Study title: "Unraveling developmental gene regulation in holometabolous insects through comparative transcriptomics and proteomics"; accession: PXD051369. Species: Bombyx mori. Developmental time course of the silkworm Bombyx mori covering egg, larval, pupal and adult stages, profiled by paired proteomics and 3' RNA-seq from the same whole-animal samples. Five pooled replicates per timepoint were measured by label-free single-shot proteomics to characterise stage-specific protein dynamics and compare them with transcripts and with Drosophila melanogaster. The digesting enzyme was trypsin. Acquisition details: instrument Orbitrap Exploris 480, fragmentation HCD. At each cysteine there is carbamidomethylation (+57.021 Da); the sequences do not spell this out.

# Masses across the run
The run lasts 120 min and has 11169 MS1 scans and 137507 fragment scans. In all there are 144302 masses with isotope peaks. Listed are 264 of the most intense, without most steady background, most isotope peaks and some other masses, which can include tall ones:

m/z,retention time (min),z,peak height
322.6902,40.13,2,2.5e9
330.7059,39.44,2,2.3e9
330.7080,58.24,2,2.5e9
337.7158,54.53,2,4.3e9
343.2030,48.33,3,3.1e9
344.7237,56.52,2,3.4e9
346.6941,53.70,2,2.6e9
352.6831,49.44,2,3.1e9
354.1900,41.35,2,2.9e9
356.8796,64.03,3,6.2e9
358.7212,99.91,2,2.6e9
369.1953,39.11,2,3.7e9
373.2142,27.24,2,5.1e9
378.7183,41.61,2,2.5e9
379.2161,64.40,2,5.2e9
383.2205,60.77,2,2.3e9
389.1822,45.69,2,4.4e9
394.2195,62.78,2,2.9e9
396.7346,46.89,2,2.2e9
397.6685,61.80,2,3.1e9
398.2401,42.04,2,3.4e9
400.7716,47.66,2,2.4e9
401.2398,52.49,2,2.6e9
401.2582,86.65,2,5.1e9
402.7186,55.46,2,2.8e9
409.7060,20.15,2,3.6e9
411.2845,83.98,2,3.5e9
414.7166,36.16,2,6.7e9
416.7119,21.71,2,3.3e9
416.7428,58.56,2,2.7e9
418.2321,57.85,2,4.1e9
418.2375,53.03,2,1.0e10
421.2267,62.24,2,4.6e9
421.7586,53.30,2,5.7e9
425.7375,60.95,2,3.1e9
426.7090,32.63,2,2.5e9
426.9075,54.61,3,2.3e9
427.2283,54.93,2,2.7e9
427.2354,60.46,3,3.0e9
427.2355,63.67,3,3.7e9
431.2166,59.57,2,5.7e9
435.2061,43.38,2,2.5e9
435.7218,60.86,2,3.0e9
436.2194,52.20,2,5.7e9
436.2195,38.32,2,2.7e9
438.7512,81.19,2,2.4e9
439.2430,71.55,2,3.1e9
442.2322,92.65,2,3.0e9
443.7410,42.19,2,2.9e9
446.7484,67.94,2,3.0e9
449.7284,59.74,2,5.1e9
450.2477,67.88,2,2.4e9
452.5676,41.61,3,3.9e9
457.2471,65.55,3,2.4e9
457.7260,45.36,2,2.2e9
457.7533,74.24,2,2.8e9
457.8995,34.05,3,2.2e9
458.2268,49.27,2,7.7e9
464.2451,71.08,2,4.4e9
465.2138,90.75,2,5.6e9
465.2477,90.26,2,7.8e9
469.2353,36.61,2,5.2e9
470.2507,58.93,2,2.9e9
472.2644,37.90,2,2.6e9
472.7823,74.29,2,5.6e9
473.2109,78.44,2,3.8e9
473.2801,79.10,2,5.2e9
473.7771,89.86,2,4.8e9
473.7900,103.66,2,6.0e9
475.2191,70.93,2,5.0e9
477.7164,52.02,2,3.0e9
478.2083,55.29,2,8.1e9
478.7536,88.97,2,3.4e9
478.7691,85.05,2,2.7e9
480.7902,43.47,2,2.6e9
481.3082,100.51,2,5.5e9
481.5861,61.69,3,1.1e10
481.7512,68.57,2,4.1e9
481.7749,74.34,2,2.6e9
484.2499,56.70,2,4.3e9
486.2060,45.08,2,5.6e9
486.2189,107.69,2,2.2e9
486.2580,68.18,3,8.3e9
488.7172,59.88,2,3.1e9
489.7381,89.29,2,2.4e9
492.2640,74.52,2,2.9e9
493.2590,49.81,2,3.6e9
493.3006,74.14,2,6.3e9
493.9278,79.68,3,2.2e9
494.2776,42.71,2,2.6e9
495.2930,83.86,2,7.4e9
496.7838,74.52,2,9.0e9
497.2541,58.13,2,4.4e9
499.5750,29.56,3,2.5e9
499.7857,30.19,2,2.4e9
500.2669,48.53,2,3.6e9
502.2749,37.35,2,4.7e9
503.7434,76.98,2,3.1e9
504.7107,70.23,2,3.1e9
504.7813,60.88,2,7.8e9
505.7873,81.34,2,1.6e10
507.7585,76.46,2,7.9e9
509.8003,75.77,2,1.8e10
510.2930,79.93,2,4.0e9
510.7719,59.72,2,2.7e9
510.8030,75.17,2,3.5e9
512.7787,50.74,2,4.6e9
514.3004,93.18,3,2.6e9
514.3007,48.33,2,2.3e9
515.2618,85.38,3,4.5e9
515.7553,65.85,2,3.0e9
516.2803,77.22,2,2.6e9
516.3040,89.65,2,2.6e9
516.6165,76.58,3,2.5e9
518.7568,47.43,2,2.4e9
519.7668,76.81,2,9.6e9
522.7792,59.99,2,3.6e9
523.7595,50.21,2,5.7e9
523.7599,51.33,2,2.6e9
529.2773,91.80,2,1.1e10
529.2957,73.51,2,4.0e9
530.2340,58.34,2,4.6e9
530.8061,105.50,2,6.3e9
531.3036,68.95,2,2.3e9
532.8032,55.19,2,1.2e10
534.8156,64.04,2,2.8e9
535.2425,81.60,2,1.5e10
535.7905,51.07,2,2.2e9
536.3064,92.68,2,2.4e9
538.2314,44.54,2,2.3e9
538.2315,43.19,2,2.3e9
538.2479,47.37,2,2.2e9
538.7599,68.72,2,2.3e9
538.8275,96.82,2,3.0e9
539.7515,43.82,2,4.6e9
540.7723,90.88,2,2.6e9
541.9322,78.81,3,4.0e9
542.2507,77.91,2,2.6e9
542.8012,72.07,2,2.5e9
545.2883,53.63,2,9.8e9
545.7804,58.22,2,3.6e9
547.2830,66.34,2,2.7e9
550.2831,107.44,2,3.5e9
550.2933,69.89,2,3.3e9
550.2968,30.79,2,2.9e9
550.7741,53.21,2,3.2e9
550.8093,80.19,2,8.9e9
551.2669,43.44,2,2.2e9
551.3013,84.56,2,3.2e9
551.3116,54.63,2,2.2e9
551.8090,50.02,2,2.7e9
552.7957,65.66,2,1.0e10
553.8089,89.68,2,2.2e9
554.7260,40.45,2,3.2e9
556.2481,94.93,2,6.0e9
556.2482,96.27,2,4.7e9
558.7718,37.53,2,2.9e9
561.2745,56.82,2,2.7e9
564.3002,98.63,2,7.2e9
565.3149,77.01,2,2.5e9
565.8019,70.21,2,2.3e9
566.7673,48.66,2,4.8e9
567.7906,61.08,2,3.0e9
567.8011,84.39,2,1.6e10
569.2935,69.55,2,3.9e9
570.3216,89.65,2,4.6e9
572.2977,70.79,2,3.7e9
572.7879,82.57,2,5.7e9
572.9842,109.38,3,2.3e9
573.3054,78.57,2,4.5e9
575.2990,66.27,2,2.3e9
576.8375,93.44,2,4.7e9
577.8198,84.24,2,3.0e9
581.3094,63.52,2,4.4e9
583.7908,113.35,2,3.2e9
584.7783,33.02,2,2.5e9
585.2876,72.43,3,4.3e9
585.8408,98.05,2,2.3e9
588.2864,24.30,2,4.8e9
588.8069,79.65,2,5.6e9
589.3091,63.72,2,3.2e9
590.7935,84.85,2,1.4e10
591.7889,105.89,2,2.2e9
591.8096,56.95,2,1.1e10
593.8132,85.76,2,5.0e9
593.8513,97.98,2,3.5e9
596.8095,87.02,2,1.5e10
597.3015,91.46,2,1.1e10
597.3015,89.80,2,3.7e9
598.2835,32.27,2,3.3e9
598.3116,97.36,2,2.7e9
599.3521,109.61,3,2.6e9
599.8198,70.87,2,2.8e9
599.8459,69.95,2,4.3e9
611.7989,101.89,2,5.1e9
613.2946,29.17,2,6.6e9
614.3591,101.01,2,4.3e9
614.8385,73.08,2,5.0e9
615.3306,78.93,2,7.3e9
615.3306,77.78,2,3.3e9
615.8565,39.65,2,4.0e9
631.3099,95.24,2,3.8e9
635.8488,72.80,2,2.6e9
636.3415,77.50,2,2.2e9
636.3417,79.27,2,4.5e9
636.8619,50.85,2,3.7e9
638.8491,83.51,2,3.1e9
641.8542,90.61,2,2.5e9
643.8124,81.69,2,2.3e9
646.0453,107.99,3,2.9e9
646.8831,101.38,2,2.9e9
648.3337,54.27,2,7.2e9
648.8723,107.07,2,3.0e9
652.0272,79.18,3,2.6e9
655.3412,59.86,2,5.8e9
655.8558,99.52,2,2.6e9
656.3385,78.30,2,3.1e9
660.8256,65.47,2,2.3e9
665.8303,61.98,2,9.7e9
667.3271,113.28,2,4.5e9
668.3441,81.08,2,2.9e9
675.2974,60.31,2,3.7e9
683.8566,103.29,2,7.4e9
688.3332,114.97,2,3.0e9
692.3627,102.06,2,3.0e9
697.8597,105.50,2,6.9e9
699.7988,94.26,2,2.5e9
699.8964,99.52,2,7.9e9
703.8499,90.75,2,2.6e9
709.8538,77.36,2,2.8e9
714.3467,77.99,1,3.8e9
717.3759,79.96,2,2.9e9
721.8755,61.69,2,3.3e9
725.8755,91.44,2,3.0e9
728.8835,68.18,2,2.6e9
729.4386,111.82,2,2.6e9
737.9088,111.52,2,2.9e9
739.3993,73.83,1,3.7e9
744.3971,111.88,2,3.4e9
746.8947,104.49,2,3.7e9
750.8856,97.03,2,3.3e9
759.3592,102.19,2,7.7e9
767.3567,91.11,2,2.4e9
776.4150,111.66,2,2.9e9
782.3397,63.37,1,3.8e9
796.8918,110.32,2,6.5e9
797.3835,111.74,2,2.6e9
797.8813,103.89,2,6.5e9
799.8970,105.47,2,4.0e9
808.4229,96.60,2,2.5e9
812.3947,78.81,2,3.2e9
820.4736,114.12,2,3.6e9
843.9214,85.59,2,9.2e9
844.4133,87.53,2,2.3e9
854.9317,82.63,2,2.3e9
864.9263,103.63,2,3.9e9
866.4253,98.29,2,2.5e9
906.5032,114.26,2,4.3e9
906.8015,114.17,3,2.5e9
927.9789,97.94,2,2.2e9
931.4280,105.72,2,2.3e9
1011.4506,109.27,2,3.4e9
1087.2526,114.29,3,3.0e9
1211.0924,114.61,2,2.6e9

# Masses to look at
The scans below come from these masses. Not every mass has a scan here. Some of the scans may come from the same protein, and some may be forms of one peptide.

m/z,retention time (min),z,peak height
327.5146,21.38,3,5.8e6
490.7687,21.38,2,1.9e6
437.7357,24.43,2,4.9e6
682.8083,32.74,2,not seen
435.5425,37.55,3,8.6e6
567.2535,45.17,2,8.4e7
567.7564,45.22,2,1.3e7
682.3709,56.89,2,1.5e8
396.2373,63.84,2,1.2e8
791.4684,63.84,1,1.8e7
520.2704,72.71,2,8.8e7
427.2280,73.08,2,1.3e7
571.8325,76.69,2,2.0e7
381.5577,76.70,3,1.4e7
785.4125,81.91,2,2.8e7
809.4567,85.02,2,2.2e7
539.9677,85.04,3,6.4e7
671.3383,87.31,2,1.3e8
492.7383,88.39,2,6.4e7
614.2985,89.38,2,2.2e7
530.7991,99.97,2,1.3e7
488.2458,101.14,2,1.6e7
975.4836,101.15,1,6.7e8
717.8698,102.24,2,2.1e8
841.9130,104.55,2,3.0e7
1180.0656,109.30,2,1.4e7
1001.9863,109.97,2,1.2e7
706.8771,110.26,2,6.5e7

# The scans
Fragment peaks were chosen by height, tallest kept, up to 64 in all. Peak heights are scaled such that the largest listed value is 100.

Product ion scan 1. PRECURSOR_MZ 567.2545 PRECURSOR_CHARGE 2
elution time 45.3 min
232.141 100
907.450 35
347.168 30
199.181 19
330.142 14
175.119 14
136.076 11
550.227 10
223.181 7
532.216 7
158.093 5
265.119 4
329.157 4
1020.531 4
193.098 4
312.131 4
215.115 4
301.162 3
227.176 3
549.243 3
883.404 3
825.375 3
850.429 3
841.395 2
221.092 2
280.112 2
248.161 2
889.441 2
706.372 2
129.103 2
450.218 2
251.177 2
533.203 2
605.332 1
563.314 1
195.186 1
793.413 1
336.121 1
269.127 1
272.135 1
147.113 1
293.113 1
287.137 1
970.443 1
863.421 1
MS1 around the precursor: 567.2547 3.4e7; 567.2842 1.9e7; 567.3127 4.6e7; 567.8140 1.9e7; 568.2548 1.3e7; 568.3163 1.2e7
Peptide call: YEDYISDTK, fairly high, 90%
Annotated peaks: 129.103 is y1-H2O, 136.076 is immonium Y, 147.113 is y1, 248.161 is y2, 265.119 is a2, 293.113 is b2, 450.218 is y4, 563.314 is y5, 841.395 is y7, 970.443 is y8
Likely interfering peptide: IIGGSTTTIDR [z=2] - 175.119 is y1, 227.176 is b2, 706.372 is y6, 793.413 is y7, 850.429 is y8, 907.450 is y9, 1020.531 is y10

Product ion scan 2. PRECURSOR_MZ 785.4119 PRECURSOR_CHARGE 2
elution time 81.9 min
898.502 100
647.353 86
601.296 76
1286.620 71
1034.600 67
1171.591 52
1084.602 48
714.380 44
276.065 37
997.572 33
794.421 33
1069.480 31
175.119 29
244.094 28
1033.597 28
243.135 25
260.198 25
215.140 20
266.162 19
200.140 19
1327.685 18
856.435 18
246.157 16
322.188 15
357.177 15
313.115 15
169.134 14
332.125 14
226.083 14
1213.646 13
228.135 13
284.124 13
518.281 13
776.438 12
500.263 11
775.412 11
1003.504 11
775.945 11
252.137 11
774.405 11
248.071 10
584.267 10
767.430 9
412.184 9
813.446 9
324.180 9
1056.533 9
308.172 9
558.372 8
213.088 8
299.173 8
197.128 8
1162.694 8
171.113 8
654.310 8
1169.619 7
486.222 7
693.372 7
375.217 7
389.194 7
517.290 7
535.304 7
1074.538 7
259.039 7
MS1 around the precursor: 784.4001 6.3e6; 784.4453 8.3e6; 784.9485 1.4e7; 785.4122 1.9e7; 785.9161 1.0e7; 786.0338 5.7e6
Peptide call: IENESVLALPEEAR, high, 99%
Annotated peaks: 175.119 is y1, 215.140 is a2, 243.135 is b2, 246.157 is y2, 357.177 is b3, 486.222 is b4, 584.267 is y5-NH3, 601.296 is y5, 654.310 is b6-H2O, 714.380 is y6, 898.502 is y8, 997.572 is y9, 1084.602 is y10, 1213.646 is y11, 1327.685 is y12

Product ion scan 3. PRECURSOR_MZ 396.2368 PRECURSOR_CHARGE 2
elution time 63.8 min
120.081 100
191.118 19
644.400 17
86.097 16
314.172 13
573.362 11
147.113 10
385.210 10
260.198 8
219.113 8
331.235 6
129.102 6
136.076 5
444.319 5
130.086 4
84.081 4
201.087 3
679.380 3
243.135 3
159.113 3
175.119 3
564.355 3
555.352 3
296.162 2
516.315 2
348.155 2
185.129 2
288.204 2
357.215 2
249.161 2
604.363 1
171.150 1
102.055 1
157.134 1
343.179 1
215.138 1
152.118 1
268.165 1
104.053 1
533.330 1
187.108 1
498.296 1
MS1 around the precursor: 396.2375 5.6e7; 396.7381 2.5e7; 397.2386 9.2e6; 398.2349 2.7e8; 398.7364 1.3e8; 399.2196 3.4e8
Peptide call: FAELAIK, high, 99%
Annotated peaks: 84.081 is immonium K-NH3, 86.097 is immonium L/I, 102.055 is immonium E, 120.081 is immonium F, 129.102 is y1-H2O, 130.086 is y1-NH3, 147.113 is y1, 157.134 is int. LA-CO, 185.129 is int. LA, 191.118 is a2, 201.087 is int. AE, 215.138 is int. EL-CO, 219.113 is b2, 243.135 is int. EL, 260.198 is y2, 296.162 is int. AEL-H2O, 314.172 is int. AEL, 331.235 is y3, 348.155 is b3, 385.210 is int. AELA, 444.319 is y4, 555.352 is y5-H2O, 573.362 is y5, 644.400 is y6

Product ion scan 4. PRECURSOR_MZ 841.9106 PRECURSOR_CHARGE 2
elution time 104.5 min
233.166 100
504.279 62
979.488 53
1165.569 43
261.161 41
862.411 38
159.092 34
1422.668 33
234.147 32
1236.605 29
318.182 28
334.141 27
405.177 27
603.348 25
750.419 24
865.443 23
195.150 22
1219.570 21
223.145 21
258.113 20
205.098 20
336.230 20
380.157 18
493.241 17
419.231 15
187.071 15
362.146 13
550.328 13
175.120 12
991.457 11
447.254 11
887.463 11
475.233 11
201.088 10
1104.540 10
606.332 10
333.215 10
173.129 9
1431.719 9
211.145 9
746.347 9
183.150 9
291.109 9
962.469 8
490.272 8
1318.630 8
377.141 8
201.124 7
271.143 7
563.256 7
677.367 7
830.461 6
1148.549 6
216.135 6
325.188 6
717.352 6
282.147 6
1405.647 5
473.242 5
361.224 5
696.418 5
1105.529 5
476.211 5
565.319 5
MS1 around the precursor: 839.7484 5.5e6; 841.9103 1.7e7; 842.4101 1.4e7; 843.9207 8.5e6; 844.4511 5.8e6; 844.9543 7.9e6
Peptide call: IFGEAWNDFVGNVSK, high, 99%
Annotated peaks: 159.092 is immonium W, 187.071 is int. GE, 201.088 is int. EA, 205.098 is int. FG, 216.135 is y2-H2O, 233.166 is a2, 234.147 is y2, 261.161 is b2, 271.143 is int. VGN, 318.182 is b3, 333.215 is y3, 334.141 is int. FGE, 405.177 is int. FGEA, 447.254 is y4, 504.279 is y5, 603.348 is y6, 750.419 is y7, 865.443 is y8, 962.469 is y9-NH3, 979.488 is y9, 1148.549 is y10-NH3, 1165.569 is y10, 1219.570 is y11-NH3, 1236.605 is y11, 1405.647 is y13-NH3, 1422.668 is y13

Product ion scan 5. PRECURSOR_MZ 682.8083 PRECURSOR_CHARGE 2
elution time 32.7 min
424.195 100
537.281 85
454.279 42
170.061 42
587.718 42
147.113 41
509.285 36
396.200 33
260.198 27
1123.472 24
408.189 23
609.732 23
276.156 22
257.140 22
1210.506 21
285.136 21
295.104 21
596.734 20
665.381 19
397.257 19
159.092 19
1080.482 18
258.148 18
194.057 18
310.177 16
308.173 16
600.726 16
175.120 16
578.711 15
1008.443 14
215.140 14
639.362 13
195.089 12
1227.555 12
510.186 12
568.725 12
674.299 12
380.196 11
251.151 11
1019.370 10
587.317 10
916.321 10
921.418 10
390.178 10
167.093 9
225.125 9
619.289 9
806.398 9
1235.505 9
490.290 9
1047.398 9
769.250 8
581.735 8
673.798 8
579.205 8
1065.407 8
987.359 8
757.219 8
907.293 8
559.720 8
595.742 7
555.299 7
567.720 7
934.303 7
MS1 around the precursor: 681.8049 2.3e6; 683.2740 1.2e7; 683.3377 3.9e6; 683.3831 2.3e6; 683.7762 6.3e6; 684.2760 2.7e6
Peptide call: HFSTLCHGDYK, high, 99%
Annotated peaks: 147.113 is y1, 257.140 is a2, 285.136 is b2, 310.177 is y2, 619.289 is y5, 673.798 is parent-H2O++, 674.299 is parent-NH3++, 1080.482 is y9, 1227.555 is y10

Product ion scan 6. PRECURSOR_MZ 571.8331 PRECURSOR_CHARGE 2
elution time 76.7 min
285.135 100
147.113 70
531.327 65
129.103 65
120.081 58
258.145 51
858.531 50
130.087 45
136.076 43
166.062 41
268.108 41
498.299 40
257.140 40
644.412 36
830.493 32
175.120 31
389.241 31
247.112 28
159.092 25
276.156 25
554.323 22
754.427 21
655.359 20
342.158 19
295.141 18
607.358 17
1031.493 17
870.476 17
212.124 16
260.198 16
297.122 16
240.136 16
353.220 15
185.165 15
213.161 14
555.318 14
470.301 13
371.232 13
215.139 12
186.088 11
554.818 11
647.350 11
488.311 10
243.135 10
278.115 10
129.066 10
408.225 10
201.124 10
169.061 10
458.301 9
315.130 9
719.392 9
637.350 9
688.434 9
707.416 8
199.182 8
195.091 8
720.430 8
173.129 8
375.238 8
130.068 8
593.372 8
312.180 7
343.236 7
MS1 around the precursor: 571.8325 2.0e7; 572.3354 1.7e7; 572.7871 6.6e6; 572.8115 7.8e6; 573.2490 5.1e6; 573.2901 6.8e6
Peptide call: FHGLSLVLEK, high, 99%
Annotated peaks: 120.081 is immonium F, 129.103 is y1-H2O, 130.087 is y1-NH3, 147.113 is y1, 173.129 is int. LS-CO, 185.165 is int. LV-CO, 201.124 is int. LS, 213.161 is int. LV, 215.139 is int. LE-CO, 243.135 is int. LE, 257.140 is a2, 258.145 is y2-H2O, 276.156 is y2, 285.135 is b2, 342.158 is b3, 371.232 is y3-H2O, 389.241 is y3, 470.301 is y4-H2O, 488.311 is y4, 498.299 is y9++, 637.350 is b6-H2O, 655.359 is b6, 754.427 is b7, 858.531 is y8

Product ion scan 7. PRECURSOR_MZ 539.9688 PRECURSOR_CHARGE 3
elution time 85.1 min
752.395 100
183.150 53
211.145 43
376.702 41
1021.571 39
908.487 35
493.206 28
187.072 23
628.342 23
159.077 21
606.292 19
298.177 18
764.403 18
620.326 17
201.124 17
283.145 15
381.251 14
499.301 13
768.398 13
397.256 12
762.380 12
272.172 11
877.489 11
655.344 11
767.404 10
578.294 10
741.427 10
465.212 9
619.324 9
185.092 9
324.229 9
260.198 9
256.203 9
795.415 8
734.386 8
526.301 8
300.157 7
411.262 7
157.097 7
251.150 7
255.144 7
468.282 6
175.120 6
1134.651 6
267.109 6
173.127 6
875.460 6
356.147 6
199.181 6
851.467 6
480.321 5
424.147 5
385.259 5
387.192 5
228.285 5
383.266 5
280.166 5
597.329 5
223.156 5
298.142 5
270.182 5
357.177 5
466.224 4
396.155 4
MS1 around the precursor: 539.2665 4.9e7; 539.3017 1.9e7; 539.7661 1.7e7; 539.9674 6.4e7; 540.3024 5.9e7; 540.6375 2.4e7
Peptide call: ADLSPILGVPEEHIK, high, 99%
Annotated peaks: 159.077 is a2, 187.072 is b2, 260.198 is y2, 270.182 is int. LGV, 280.166 is int. LSP-H2O, 298.177 is int. LSP, 300.157 is b3, 324.229 is int. PIL, 356.147 is int. PEE, 376.702 is y6++, 381.251 is int. PILG, 383.266 is int. ILGV, 387.192 is b4, 396.155 is int. EEH, 397.256 is y3, 411.262 is int. LSPI, 480.321 is int. PILGV, 493.206 is int. PEEH, 526.301 is y4, 597.329 is b6, 606.292 is int. PEEHI, 655.344 is y5, 734.386 is y6-H2O, 752.395 is y6, 851.467 is y7, 908.487 is y8, 1021.571 is y9, 1134.651 is y10
Likely interfering peptide: GLAHITGGGLLENIPR [z=3] - 175.120 is y1, 272.172 is y2, 385.259 is y3, 499.301 is y4, 628.342 is y5, 741.427 is y6, 764.403 is b9, 877.489 is b10

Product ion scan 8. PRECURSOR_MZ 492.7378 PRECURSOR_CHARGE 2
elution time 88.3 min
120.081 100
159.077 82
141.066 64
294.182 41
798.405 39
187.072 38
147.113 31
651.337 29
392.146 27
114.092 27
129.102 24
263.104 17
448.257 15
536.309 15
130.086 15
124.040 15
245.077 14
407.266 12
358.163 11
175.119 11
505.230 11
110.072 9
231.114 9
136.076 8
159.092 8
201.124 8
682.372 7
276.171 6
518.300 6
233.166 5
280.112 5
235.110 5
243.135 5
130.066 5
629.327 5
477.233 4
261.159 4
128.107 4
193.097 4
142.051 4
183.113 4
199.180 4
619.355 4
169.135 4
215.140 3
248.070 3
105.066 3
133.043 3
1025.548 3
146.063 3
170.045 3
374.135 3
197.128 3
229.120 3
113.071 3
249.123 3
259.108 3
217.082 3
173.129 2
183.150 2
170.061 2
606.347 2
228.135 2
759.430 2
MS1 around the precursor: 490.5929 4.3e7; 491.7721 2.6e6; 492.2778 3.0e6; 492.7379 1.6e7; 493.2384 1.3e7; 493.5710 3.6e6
Peptide call: GEFDELFK, high, 99%
Annotated peaks: 120.081 is immonium F, 129.102 is y1-H2O, 130.086 is y1-NH3, 147.113 is y1, 159.077 is a2, 187.072 is b2, 215.140 is int. EL-CO, 217.082 is int. DE-CO, 233.166 is int. LF-CO, 235.110 is int. FD-CO, 243.135 is int. EL, 245.077 is int. DE, 261.159 is int. LF, 263.104 is int. FD, 276.171 is y2-H2O, 294.182 is y2, 358.163 is int. DEL, 374.135 is int. EFD-H2O, 392.146 is int. EFD, 407.266 is y3, 505.230 is int. FDEL, 518.300 is y4-H2O, 536.309 is y4, 651.337 is y5, 798.405 is y6

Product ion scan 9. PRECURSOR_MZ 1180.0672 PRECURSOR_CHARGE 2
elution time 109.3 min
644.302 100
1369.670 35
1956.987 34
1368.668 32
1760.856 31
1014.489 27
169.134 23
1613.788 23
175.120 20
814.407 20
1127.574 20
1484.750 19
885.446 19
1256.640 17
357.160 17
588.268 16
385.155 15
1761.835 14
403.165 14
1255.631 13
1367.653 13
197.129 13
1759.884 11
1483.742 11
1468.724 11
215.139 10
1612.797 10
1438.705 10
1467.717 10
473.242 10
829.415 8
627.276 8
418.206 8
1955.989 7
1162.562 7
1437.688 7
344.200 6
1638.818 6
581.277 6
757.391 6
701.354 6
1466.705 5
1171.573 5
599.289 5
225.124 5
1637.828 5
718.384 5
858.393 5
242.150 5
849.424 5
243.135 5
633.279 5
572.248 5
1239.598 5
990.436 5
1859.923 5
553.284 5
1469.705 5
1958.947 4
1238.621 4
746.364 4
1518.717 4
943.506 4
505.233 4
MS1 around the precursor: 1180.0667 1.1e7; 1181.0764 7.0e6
Peptide call: ELCPVFEDLQIEAGIPENER selected as M+1, high, 98%
Annotated peaks: 169.134 is int. PV-CO, 175.120 is y1, 197.129 is int. PV, 215.139 is a2, 225.124 is b2-H2O, 242.150 is int. LQ, 243.135 is b2, 344.200 is int. PVF, 357.160 is int. CPV, 385.155 is b3-H2O, 403.165 is b3, 418.206 is y3, 473.242 is int. PVFE, 505.233 is int. FEDL, 581.277 is b5-H2O, 588.268 is int. PVFED, 599.289 is b5, 627.276 is y5-NH3, 644.302 is y5, 701.354 is int. PVFEDL, 746.364 is b6, 757.391 is y6, 814.407 is y7, 885.446 is y8, 990.436 is b8, 1014.489 is y9, 1127.574 is y10, 1255.631 is y11, 1256.640 is y11 isotope, 1466.705 is y13-NH3, 1467.717 is y13-NH3 isotope, 1468.724 is y13-NH3 2nd isotope, 1483.742 is y13, 1484.750 is y13 isotope, 1612.797 is y14, 1613.788 is y14 isotope, 1955.989 is y17, 1956.987 is y17 isotope

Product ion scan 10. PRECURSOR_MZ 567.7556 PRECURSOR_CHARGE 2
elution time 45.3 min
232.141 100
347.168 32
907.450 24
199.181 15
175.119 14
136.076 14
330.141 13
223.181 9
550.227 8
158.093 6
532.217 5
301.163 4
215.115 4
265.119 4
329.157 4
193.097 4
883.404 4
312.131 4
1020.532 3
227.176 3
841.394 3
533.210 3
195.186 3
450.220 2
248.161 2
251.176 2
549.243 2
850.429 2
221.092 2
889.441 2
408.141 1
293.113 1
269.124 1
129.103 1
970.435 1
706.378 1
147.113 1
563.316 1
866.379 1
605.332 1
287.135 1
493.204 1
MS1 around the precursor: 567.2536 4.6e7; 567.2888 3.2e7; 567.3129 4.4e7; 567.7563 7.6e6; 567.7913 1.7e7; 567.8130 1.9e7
Peptide call: YEDYISDTK selected as M+1, fairly high, 85%
Annotated peaks: 129.103 is y1-H2O, 136.076 is immonium Y, 147.113 is y1, 248.161 is y2, 265.119 is a2, 293.113 is b2, 408.141 is b3, 450.220 is y4, 841.394 is y7, 970.435 is y8

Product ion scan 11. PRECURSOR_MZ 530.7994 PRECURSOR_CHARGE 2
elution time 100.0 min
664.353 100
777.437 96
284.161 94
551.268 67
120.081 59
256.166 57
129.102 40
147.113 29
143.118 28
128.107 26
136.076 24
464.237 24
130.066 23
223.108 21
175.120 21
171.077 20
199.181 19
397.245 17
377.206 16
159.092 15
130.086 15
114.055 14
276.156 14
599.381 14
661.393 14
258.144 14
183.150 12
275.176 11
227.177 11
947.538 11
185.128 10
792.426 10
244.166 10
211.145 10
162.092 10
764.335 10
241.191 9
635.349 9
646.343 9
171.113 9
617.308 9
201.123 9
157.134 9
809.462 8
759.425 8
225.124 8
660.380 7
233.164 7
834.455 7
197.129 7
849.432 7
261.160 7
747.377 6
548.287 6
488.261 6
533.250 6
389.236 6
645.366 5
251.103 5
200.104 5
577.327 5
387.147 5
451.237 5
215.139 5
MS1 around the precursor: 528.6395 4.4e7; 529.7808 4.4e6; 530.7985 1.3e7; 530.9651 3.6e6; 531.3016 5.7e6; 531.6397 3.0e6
Peptide call: [+42.0106]-AGLLLSSTEK, high, 99%
Annotated peaks: 114.055 is b1, 129.102 is y1-H2O, 130.086 is y1-NH3, 143.118 is int. GL-CO, 147.113 is y1, 171.077 is b2, 171.113 is int. GL, 199.181 is int. LL-CO, 201.123 is int. LS, 227.177 is int. LL, 256.166 is a3, 258.144 is y2-H2O, 276.156 is y2, 284.161 is b3, 377.206 is y3, 397.245 is b4, 464.237 is y4, 551.268 is y5, 646.343 is y6-H2O, 664.353 is y6, 759.425 is y7-H2O, 777.437 is y7, 947.538 is y9

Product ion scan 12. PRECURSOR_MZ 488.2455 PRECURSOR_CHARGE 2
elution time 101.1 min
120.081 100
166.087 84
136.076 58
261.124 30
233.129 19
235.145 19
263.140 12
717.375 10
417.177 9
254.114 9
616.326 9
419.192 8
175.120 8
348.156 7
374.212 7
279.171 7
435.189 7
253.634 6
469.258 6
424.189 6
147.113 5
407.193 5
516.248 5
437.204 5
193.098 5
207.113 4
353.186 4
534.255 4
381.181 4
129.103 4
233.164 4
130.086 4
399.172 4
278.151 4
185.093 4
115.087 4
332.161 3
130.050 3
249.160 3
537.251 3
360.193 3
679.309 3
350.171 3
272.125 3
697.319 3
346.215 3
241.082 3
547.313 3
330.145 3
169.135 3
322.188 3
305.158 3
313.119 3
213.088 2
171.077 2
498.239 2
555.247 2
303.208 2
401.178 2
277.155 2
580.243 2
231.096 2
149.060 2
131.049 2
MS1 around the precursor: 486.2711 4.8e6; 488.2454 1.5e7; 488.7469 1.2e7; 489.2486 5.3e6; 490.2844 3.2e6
Peptide call: YVSSPYIF, high, 98%
Annotated peaks: 120.081 is immonium F, 136.076 is immonium Y, 166.087 is y1, 185.093 is int. SP, 233.129 is int. PY-CO, 235.145 is a2, 249.160 is int. YI-CO, 254.114 is int. SSP-H2O, 261.124 is int. PY, 263.140 is b2, 272.125 is int. SSP, 277.155 is int. YI, 279.171 is y2, 330.145 is int. SPY-H2O, 332.161 is b3-H2O, 348.156 is int. SPY, 350.171 is b3, 419.192 is b4-H2O, 435.189 is int. SSPY, 437.204 is b4, 516.248 is b5-H2O, 534.255 is b5, 679.309 is b6-H2O, 697.319 is b6

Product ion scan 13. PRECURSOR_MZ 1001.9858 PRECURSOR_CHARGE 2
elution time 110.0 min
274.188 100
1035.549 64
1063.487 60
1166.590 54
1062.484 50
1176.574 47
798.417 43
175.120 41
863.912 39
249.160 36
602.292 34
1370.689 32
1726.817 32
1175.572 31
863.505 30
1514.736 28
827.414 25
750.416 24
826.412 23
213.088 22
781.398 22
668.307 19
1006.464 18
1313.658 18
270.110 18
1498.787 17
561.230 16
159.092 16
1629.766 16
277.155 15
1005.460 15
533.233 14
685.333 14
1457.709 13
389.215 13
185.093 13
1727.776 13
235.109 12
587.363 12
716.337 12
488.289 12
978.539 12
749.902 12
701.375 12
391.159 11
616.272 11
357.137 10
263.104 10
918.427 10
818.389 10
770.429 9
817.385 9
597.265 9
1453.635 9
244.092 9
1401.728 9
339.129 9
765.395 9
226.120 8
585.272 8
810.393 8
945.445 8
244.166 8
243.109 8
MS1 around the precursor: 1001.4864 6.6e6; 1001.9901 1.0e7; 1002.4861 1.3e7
Peptide call: IYPDGSGFMGDLYVVDVR, high, 99%
Annotated peaks: 175.120 is y1, 185.093 is int. PD-CO, 213.088 is int. PD, 249.160 is a2, 270.110 is int. PDG, 274.188 is y2, 277.155 is b2, 389.215 is y3, 488.289 is y4, 561.230 is int. PDGSGF, 750.416 is y6, 863.505 is y7, 863.912 is y16++, 945.445 is y17++, 1035.549 is y9, 1166.590 is y10, 1313.658 is y11, 1370.689 is y12, 1457.709 is y13, 1514.736 is y14, 1629.766 is y15, 1726.817 is y16

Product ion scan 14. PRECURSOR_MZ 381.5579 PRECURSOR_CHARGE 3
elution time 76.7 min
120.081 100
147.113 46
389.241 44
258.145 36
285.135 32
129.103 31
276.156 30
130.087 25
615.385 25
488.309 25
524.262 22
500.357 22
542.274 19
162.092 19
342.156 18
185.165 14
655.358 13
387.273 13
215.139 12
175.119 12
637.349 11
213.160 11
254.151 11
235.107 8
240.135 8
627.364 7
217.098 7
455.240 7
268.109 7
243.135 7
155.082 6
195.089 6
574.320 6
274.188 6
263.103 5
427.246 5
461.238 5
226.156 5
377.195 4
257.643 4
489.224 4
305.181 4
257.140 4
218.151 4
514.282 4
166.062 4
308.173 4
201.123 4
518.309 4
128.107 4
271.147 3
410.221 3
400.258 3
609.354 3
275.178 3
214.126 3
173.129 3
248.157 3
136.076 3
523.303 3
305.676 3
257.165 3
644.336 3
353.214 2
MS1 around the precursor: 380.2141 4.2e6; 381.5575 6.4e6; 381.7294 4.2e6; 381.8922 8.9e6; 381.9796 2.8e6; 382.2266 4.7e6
Same neutral mass as scan 6, in a different charge state and at about the same time. Shared peaks include that scan's b2, b3, b6, y1, y2, y3 and y4.
Peptide call: FHGLSLVLEK, high, 99%
Annotated peaks: 120.081 is immonium F, 129.103 is y1-H2O, 130.087 is y1-NH3, 147.113 is y1, 173.129 is int. LS-CO, 185.165 is int. LV-CO, 195.089 is int. HG, 201.123 is int. LS, 213.160 is int. LV, 215.139 is int. LE-CO, 243.135 is int. LE, 257.140 is a2, 258.145 is y2-H2O, 276.156 is y2, 285.135 is b2, 308.173 is int. HGL, 342.156 is b3, 389.241 is y3, 427.246 is a4, 455.240 is b4, 488.309 is y4, 514.282 is a5, 524.262 is b5-H2O, 542.274 is b5, 627.364 is a6, 637.349 is b6-H2O, 655.358 is b6

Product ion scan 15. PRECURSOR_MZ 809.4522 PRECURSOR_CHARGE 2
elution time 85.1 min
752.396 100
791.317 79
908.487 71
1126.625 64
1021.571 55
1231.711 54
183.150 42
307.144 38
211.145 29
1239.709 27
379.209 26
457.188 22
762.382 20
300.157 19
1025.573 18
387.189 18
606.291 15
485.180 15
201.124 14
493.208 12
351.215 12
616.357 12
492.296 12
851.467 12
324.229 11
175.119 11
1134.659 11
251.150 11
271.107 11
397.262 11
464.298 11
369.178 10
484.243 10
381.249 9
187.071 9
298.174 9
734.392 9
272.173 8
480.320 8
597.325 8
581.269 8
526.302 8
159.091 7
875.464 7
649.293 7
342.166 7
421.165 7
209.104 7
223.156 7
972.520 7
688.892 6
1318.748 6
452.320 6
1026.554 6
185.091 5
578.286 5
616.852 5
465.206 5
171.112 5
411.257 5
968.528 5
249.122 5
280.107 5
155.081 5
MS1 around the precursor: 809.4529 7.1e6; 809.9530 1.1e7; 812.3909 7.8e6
The same neutral mass as scan 7, in a different charge state and at about the same time. The peaks in common include that scan's b6, y3, y4, y6, y7, y8, y9 and y10.
Peptide call: ADLSPILGVPEEHIK, fairly high, 90%
Annotated peaks: 187.071 is b2, 300.157 is b3, 324.229 is int. PIL, 369.178 is b4-H2O, 381.249 is int. PILG, 387.189 is b4, 397.262 is y3, 480.320 is int. PILGV, 484.243 is b5, 493.208 is int. PEEH, 526.302 is y4, 597.325 is b6, 606.291 is int. PEEHI, 616.357 is y11++, 734.392 is y6-H2O, 752.396 is y6, 851.467 is y7, 908.487 is y8, 1021.571 is y9, 1134.659 is y10, 1231.711 is y11, 1318.748 is y12
Likely interfering peptide: GLAHITGGGLLENIPR [z=2] - 171.112 is b2, 175.119 is y1, 272.173 is y2, 379.209 is b4, 492.296 is b5, 1025.573 is y10, 1126.625 is y11, 1239.709 is y12

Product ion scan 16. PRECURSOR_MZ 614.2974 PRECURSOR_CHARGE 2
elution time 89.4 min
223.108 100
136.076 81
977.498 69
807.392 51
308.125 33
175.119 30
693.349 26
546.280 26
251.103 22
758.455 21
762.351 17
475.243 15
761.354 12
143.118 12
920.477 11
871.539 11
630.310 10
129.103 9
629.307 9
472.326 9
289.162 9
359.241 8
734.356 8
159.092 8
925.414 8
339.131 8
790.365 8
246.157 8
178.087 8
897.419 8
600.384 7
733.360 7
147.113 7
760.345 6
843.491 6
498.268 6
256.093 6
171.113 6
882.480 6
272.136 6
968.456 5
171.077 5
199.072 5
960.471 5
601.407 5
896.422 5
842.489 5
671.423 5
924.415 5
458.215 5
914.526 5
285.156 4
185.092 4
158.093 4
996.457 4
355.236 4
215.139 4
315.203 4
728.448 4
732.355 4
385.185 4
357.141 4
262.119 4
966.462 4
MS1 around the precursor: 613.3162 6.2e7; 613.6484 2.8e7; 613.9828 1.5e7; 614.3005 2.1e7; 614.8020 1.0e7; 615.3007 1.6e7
Peptide call: SYGLNFAWNR, high, 99%
Annotated peaks: 136.076 is immonium Y, 143.118 is int. GL-CO, 158.093 is y1-NH3, 159.092 is immonium W, 171.113 is int. GL, 175.119 is y1, 223.108 is a2, 251.103 is b2, 262.119 is int. NF, 272.136 is y2-NH3, 285.156 is int. GLN, 289.162 is y2, 308.125 is b3, 458.215 is y3-NH3, 475.243 is y3, 546.280 is y4, 693.349 is y5, 790.365 is y6-NH3, 807.392 is y6, 920.477 is y7, 960.471 is y8-NH3, 977.498 is y8

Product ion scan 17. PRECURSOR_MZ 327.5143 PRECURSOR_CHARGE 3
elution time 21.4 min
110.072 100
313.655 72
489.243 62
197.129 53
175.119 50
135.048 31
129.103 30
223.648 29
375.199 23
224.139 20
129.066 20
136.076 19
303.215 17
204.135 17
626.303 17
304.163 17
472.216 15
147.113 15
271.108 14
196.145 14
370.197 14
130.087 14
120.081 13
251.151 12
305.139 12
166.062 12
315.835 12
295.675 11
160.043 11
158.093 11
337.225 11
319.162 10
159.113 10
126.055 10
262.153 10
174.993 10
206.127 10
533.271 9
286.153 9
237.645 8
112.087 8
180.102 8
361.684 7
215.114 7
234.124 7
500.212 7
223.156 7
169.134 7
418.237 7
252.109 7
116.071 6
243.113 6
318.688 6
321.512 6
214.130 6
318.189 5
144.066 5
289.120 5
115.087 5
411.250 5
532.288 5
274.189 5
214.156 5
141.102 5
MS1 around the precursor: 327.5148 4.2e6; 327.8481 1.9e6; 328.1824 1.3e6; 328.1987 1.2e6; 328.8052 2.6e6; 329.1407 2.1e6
Peptide call: QIIHNAER, high, 99%
Annotated peaks: 110.072 is immonium H, 112.087 is immonium R-NH3, 158.093 is y1-NH3, 175.119 is y1, 214.156 is a2, 223.156 is int. IH-CO, 224.139 is b2-H2O, 237.645 is b4-H2O++, 251.151 is int. IH, 252.109 is int. HN, 286.153 is y2-H2O, 304.163 is y2, 305.139 is y5-NH3++, 313.655 is y5++, 321.512 is parent-H2O+++, 337.225 is b3-H2O, 361.684 is y6-NH3++, 370.197 is y6++, 375.199 is y3, 472.216 is y4-NH3, 489.243 is y4, 626.303 is y5

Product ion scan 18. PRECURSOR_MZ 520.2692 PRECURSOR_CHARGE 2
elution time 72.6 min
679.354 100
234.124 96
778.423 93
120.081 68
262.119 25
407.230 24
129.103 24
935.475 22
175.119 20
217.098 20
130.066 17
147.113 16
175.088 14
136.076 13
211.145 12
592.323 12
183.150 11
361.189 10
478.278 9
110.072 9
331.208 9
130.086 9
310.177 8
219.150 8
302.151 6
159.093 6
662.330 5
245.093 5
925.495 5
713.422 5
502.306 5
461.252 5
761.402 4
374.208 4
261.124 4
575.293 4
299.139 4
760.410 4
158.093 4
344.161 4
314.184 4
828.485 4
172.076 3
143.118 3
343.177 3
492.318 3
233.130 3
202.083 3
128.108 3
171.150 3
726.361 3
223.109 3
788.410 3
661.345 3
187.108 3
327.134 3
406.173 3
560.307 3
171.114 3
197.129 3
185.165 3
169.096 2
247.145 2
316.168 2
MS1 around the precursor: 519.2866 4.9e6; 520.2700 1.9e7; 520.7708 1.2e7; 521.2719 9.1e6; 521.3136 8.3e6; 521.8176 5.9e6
Peptide call: NFVSNFGVR, high, 99%
Annotated peaks: 120.081 is immonium F, 158.093 is y1-NH3, 169.096 is int. VS-H2O, 175.119 is y1, 187.108 is int. VS, 202.083 is int. SN, 219.150 is int. FV-CO, 234.124 is a2, 245.093 is b2-NH3, 247.145 is int. FV, 262.119 is b2, 314.184 is y3-NH3, 331.208 is y3, 343.177 is b3-H2O, 344.161 is b3-NH3, 361.189 is b3, 406.173 is int. SNFG, 461.252 is y4-NH3, 478.278 is y4, 575.293 is y5-NH3, 592.323 is y5, 661.345 is y6-H2O, 662.330 is y6-NH3, 679.354 is y6, 760.410 is y7-H2O, 761.402 is y7-NH3, 778.423 is y7, 925.495 is y8

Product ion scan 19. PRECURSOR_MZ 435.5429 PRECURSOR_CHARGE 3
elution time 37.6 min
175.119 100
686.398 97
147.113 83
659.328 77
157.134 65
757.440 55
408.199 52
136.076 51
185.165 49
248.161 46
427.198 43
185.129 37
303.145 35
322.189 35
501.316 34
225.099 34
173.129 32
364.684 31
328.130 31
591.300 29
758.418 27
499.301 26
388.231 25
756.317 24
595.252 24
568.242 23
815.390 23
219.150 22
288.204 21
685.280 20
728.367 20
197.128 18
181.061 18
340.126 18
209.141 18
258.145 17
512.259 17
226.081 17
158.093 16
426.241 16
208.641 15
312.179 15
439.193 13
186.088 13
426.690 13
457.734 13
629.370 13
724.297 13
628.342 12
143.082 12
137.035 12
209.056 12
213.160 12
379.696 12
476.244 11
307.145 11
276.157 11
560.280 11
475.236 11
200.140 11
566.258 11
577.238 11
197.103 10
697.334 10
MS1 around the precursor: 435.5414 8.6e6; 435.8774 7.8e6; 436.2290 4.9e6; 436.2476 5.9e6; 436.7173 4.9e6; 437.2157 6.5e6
Peptide call: ENFVSHDVETK, high, 99%
Annotated peaks: 147.113 is y1, 226.081 is b2-H2O, 248.161 is y2, 364.684 is y6++, 408.199 is y7++, 457.734 is y8++, 591.300 is y5, 815.390 is y7
Likely interfering peptide: LAGQIVNR [z=2] - 175.119 is y1, 185.129 is b2, 388.231 is y3, 501.316 is y4, 629.370 is y5, 686.398 is y6

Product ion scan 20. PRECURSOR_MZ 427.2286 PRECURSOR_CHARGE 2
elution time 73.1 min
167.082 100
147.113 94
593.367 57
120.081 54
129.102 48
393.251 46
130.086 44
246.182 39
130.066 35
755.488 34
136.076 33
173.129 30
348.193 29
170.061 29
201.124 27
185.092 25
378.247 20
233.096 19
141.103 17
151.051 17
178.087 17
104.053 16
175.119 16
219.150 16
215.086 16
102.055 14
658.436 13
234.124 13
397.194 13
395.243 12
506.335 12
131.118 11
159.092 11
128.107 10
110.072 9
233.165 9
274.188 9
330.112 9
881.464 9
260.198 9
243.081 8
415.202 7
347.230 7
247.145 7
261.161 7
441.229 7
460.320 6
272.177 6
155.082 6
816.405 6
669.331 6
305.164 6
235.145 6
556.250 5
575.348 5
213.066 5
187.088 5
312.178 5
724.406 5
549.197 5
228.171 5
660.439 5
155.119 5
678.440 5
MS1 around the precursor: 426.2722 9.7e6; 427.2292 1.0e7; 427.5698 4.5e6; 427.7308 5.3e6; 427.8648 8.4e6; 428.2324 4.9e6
Peptide call: EMSLFVK, high, 99%
Annotated peaks: 102.055 is a1, 104.053 is immonium M, 120.081 is immonium F, 129.102 is y1-H2O, 130.086 is y1-NH3, 147.113 is y1, 228.171 is y2-H2O, 233.096 is a2, 243.081 is b2-H2O, 246.182 is y2, 330.112 is b3-H2O, 348.193 is int. SLF, 393.251 is y3, 506.335 is y4, 593.367 is y5, 724.406 is y6

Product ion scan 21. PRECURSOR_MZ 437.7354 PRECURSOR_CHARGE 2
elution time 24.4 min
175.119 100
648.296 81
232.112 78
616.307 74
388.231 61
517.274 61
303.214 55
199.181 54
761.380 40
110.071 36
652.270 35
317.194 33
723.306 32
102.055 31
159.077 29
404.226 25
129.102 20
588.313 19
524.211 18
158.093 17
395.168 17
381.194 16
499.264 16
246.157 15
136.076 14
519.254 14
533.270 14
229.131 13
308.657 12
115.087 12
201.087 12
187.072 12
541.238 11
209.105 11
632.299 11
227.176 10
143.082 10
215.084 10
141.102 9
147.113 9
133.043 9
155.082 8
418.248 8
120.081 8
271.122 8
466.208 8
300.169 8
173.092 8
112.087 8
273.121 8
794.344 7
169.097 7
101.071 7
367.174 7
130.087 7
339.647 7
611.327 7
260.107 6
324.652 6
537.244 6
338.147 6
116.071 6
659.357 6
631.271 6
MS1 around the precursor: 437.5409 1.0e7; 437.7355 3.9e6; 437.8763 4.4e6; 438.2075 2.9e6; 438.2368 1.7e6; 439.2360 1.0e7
Peptide call: LLDDDKR, fairly high, 95%
Annotated peaks: 112.087 is immonium R-NH3, 158.093 is y1-NH3, 175.119 is y1, 199.181 is a2, 227.176 is b2, 303.214 is y2, 324.652 is y5++, 381.194 is y6++, 533.270 is y4, 631.271 is y5-NH3, 648.296 is y5, 761.380 is y6
Likely interfering peptide: DAAHEQAAEAAAR [z=3] - 187.072 is b2, 246.157 is y2, 317.194 is y3, 388.231 is y4, 395.168 is b4, 517.274 is y5, 524.211 is b5, 588.313 is y6, 652.270 is b6, 723.306 is b7, 794.344 is b8

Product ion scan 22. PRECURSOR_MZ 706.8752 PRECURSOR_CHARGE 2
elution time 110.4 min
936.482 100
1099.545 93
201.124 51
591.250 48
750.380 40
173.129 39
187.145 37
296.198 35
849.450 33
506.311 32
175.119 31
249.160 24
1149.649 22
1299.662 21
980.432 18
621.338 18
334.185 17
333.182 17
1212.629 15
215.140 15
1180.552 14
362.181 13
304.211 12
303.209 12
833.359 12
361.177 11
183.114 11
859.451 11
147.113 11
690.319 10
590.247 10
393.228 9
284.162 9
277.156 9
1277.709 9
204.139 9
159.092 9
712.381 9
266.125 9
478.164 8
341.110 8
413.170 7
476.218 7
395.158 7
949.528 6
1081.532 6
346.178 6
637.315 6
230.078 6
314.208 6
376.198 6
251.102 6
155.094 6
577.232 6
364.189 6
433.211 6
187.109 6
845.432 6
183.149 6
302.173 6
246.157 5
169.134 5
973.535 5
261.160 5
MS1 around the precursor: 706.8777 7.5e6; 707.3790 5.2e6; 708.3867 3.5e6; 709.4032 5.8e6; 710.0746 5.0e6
Peptide call: ISIYSVEDIFAR, high, 99%
Annotated peaks: 173.129 is a2, 175.119 is y1, 183.114 is b2-H2O, 187.109 is int. SV, 201.124 is b2, 246.157 is y2, 249.160 is int. IY-CO, 251.102 is int. YS, 261.160 is int. IF, 277.156 is int. IY, 296.198 is b3-H2O, 314.208 is b3, 346.178 is int. SIY-H2O, 364.189 is int. SIY, 376.198 is y3-NH3, 393.228 is y3, 506.311 is y4, 621.338 is y5, 750.380 is y6, 849.450 is y7, 936.482 is y8, 1081.532 is y9-H2O, 1099.545 is y9, 1212.629 is y10, 1299.662 is y11

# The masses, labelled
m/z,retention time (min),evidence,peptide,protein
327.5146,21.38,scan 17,QIIHNAER,CHK kinase-like domain-containing protein (A0A8R1WI00)
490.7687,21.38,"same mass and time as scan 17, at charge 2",QIIHNAER,CHK kinase-like domain-containing protein (A0A8R1WI00)
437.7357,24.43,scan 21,LLDDDKR,CHK kinase-like domain-containing protein (A0A8R1WI00)
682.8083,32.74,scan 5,HFSTLCHGDYK,CHK kinase-like domain-containing protein (A0A8R1WI00)
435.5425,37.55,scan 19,ENFVSHDVETK,CHK kinase-like domain-containing protein (A0A8R1WI00)
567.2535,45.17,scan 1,YEDYISDTK,CHK kinase-like domain-containing protein (A0A8R1WI00)
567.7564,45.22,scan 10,YEDYISDTK selected as M+1,CHK kinase-like domain-containing protein (A0A8R1WI00)
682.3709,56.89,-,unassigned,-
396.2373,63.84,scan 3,FAELAIK,CHK kinase-like domain-containing protein (A0A8R1WI00)
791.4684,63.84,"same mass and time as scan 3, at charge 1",FAELAIK,CHK kinase-like domain-containing protein (A0A8R1WI00)
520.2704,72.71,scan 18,NFVSNFGVR,CHK kinase-like domain-containing protein (A0A8R1WI00)
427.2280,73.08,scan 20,EMSLFVK,CHK kinase-like domain-containing protein (A0A8R1WI00)
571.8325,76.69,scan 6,FHGLSLVLEK,CHK kinase-like domain-containing protein (A0A8R1WI00)
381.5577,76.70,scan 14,FHGLSLVLEK,CHK kinase-like domain-containing protein (A0A8R1WI00)
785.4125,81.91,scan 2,IENESVLALPEEAR,"NADH dehydrogenase [ubiquinone] iron-sulfur protein 4, mitochondrial (A0A8R1WEU8)"
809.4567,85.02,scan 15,ADLSPILGVPEEHIK,"NADH dehydrogenase [ubiquinone] iron-sulfur protein 4, mitochondrial (A0A8R1WEU8)"
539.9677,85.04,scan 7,ADLSPILGVPEEHIK,"NADH dehydrogenase [ubiquinone] iron-sulfur protein 4, mitochondrial (A0A8R1WEU8)"
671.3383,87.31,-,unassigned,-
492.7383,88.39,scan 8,GEFDELFK,CHK kinase-like domain-containing protein (A0A8R1WI00)
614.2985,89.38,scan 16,SYGLNFAWNR,"NADH dehydrogenase [ubiquinone] iron-sulfur protein 4, mitochondrial (A0A8R1WEU8)"
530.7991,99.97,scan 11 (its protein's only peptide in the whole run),[+42.0106]-AGLLLSSTEK,Ribosomal RNA-processing protein 42 (Q1HPI0) (rests on one peptide)
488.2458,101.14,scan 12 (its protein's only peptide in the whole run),YVSSPYIF,BmorCPH18 (rests on one peptide)
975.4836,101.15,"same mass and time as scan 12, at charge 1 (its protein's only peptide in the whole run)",YVSSPYIF,BmorCPH18 (rests on one peptide)
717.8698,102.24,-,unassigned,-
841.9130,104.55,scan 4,IFGEAWNDFVGNVSK,CHK kinase-like domain-containing protein (A0A8R1WI00)
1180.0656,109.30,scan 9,ELCPVFEDLQIEAGIPENER selected as M+1,CHK kinase-like domain-containing protein (A0A8R1WI00)
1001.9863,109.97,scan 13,IYPDGSGFMGDLYVVDVR,CHK kinase-like domain-containing protein (A0A8R1WI00)
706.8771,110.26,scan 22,ISIYSVEDIFAR,CHK kinase-like domain-containing protein (A0A8R1WI00)

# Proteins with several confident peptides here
- Scans 1, 3, 4, 5, 6, 8, 9, 10, 13, 14, 17, 18, 19, 20, 21 and 22: 14 peptides of CHK kinase-like domain-containing protein (101742632, A0A8R1WI00). These scans cover residues 20-30, 32-49, 58-84, 91-110, 147-153, 158-167, 185-199, 204-210, 224-243, 306-314 and 322-329 of its 388 residues.
- Scans 2, 7, 15 and 16: 3 peptides of NADH dehydrogenase [ubiquinone] iron-sulfur protein 4, mitochondrial (A0A8R1WEU8). These scans cover residues 78-91, 106-120 and 207-216 of its 223 residues.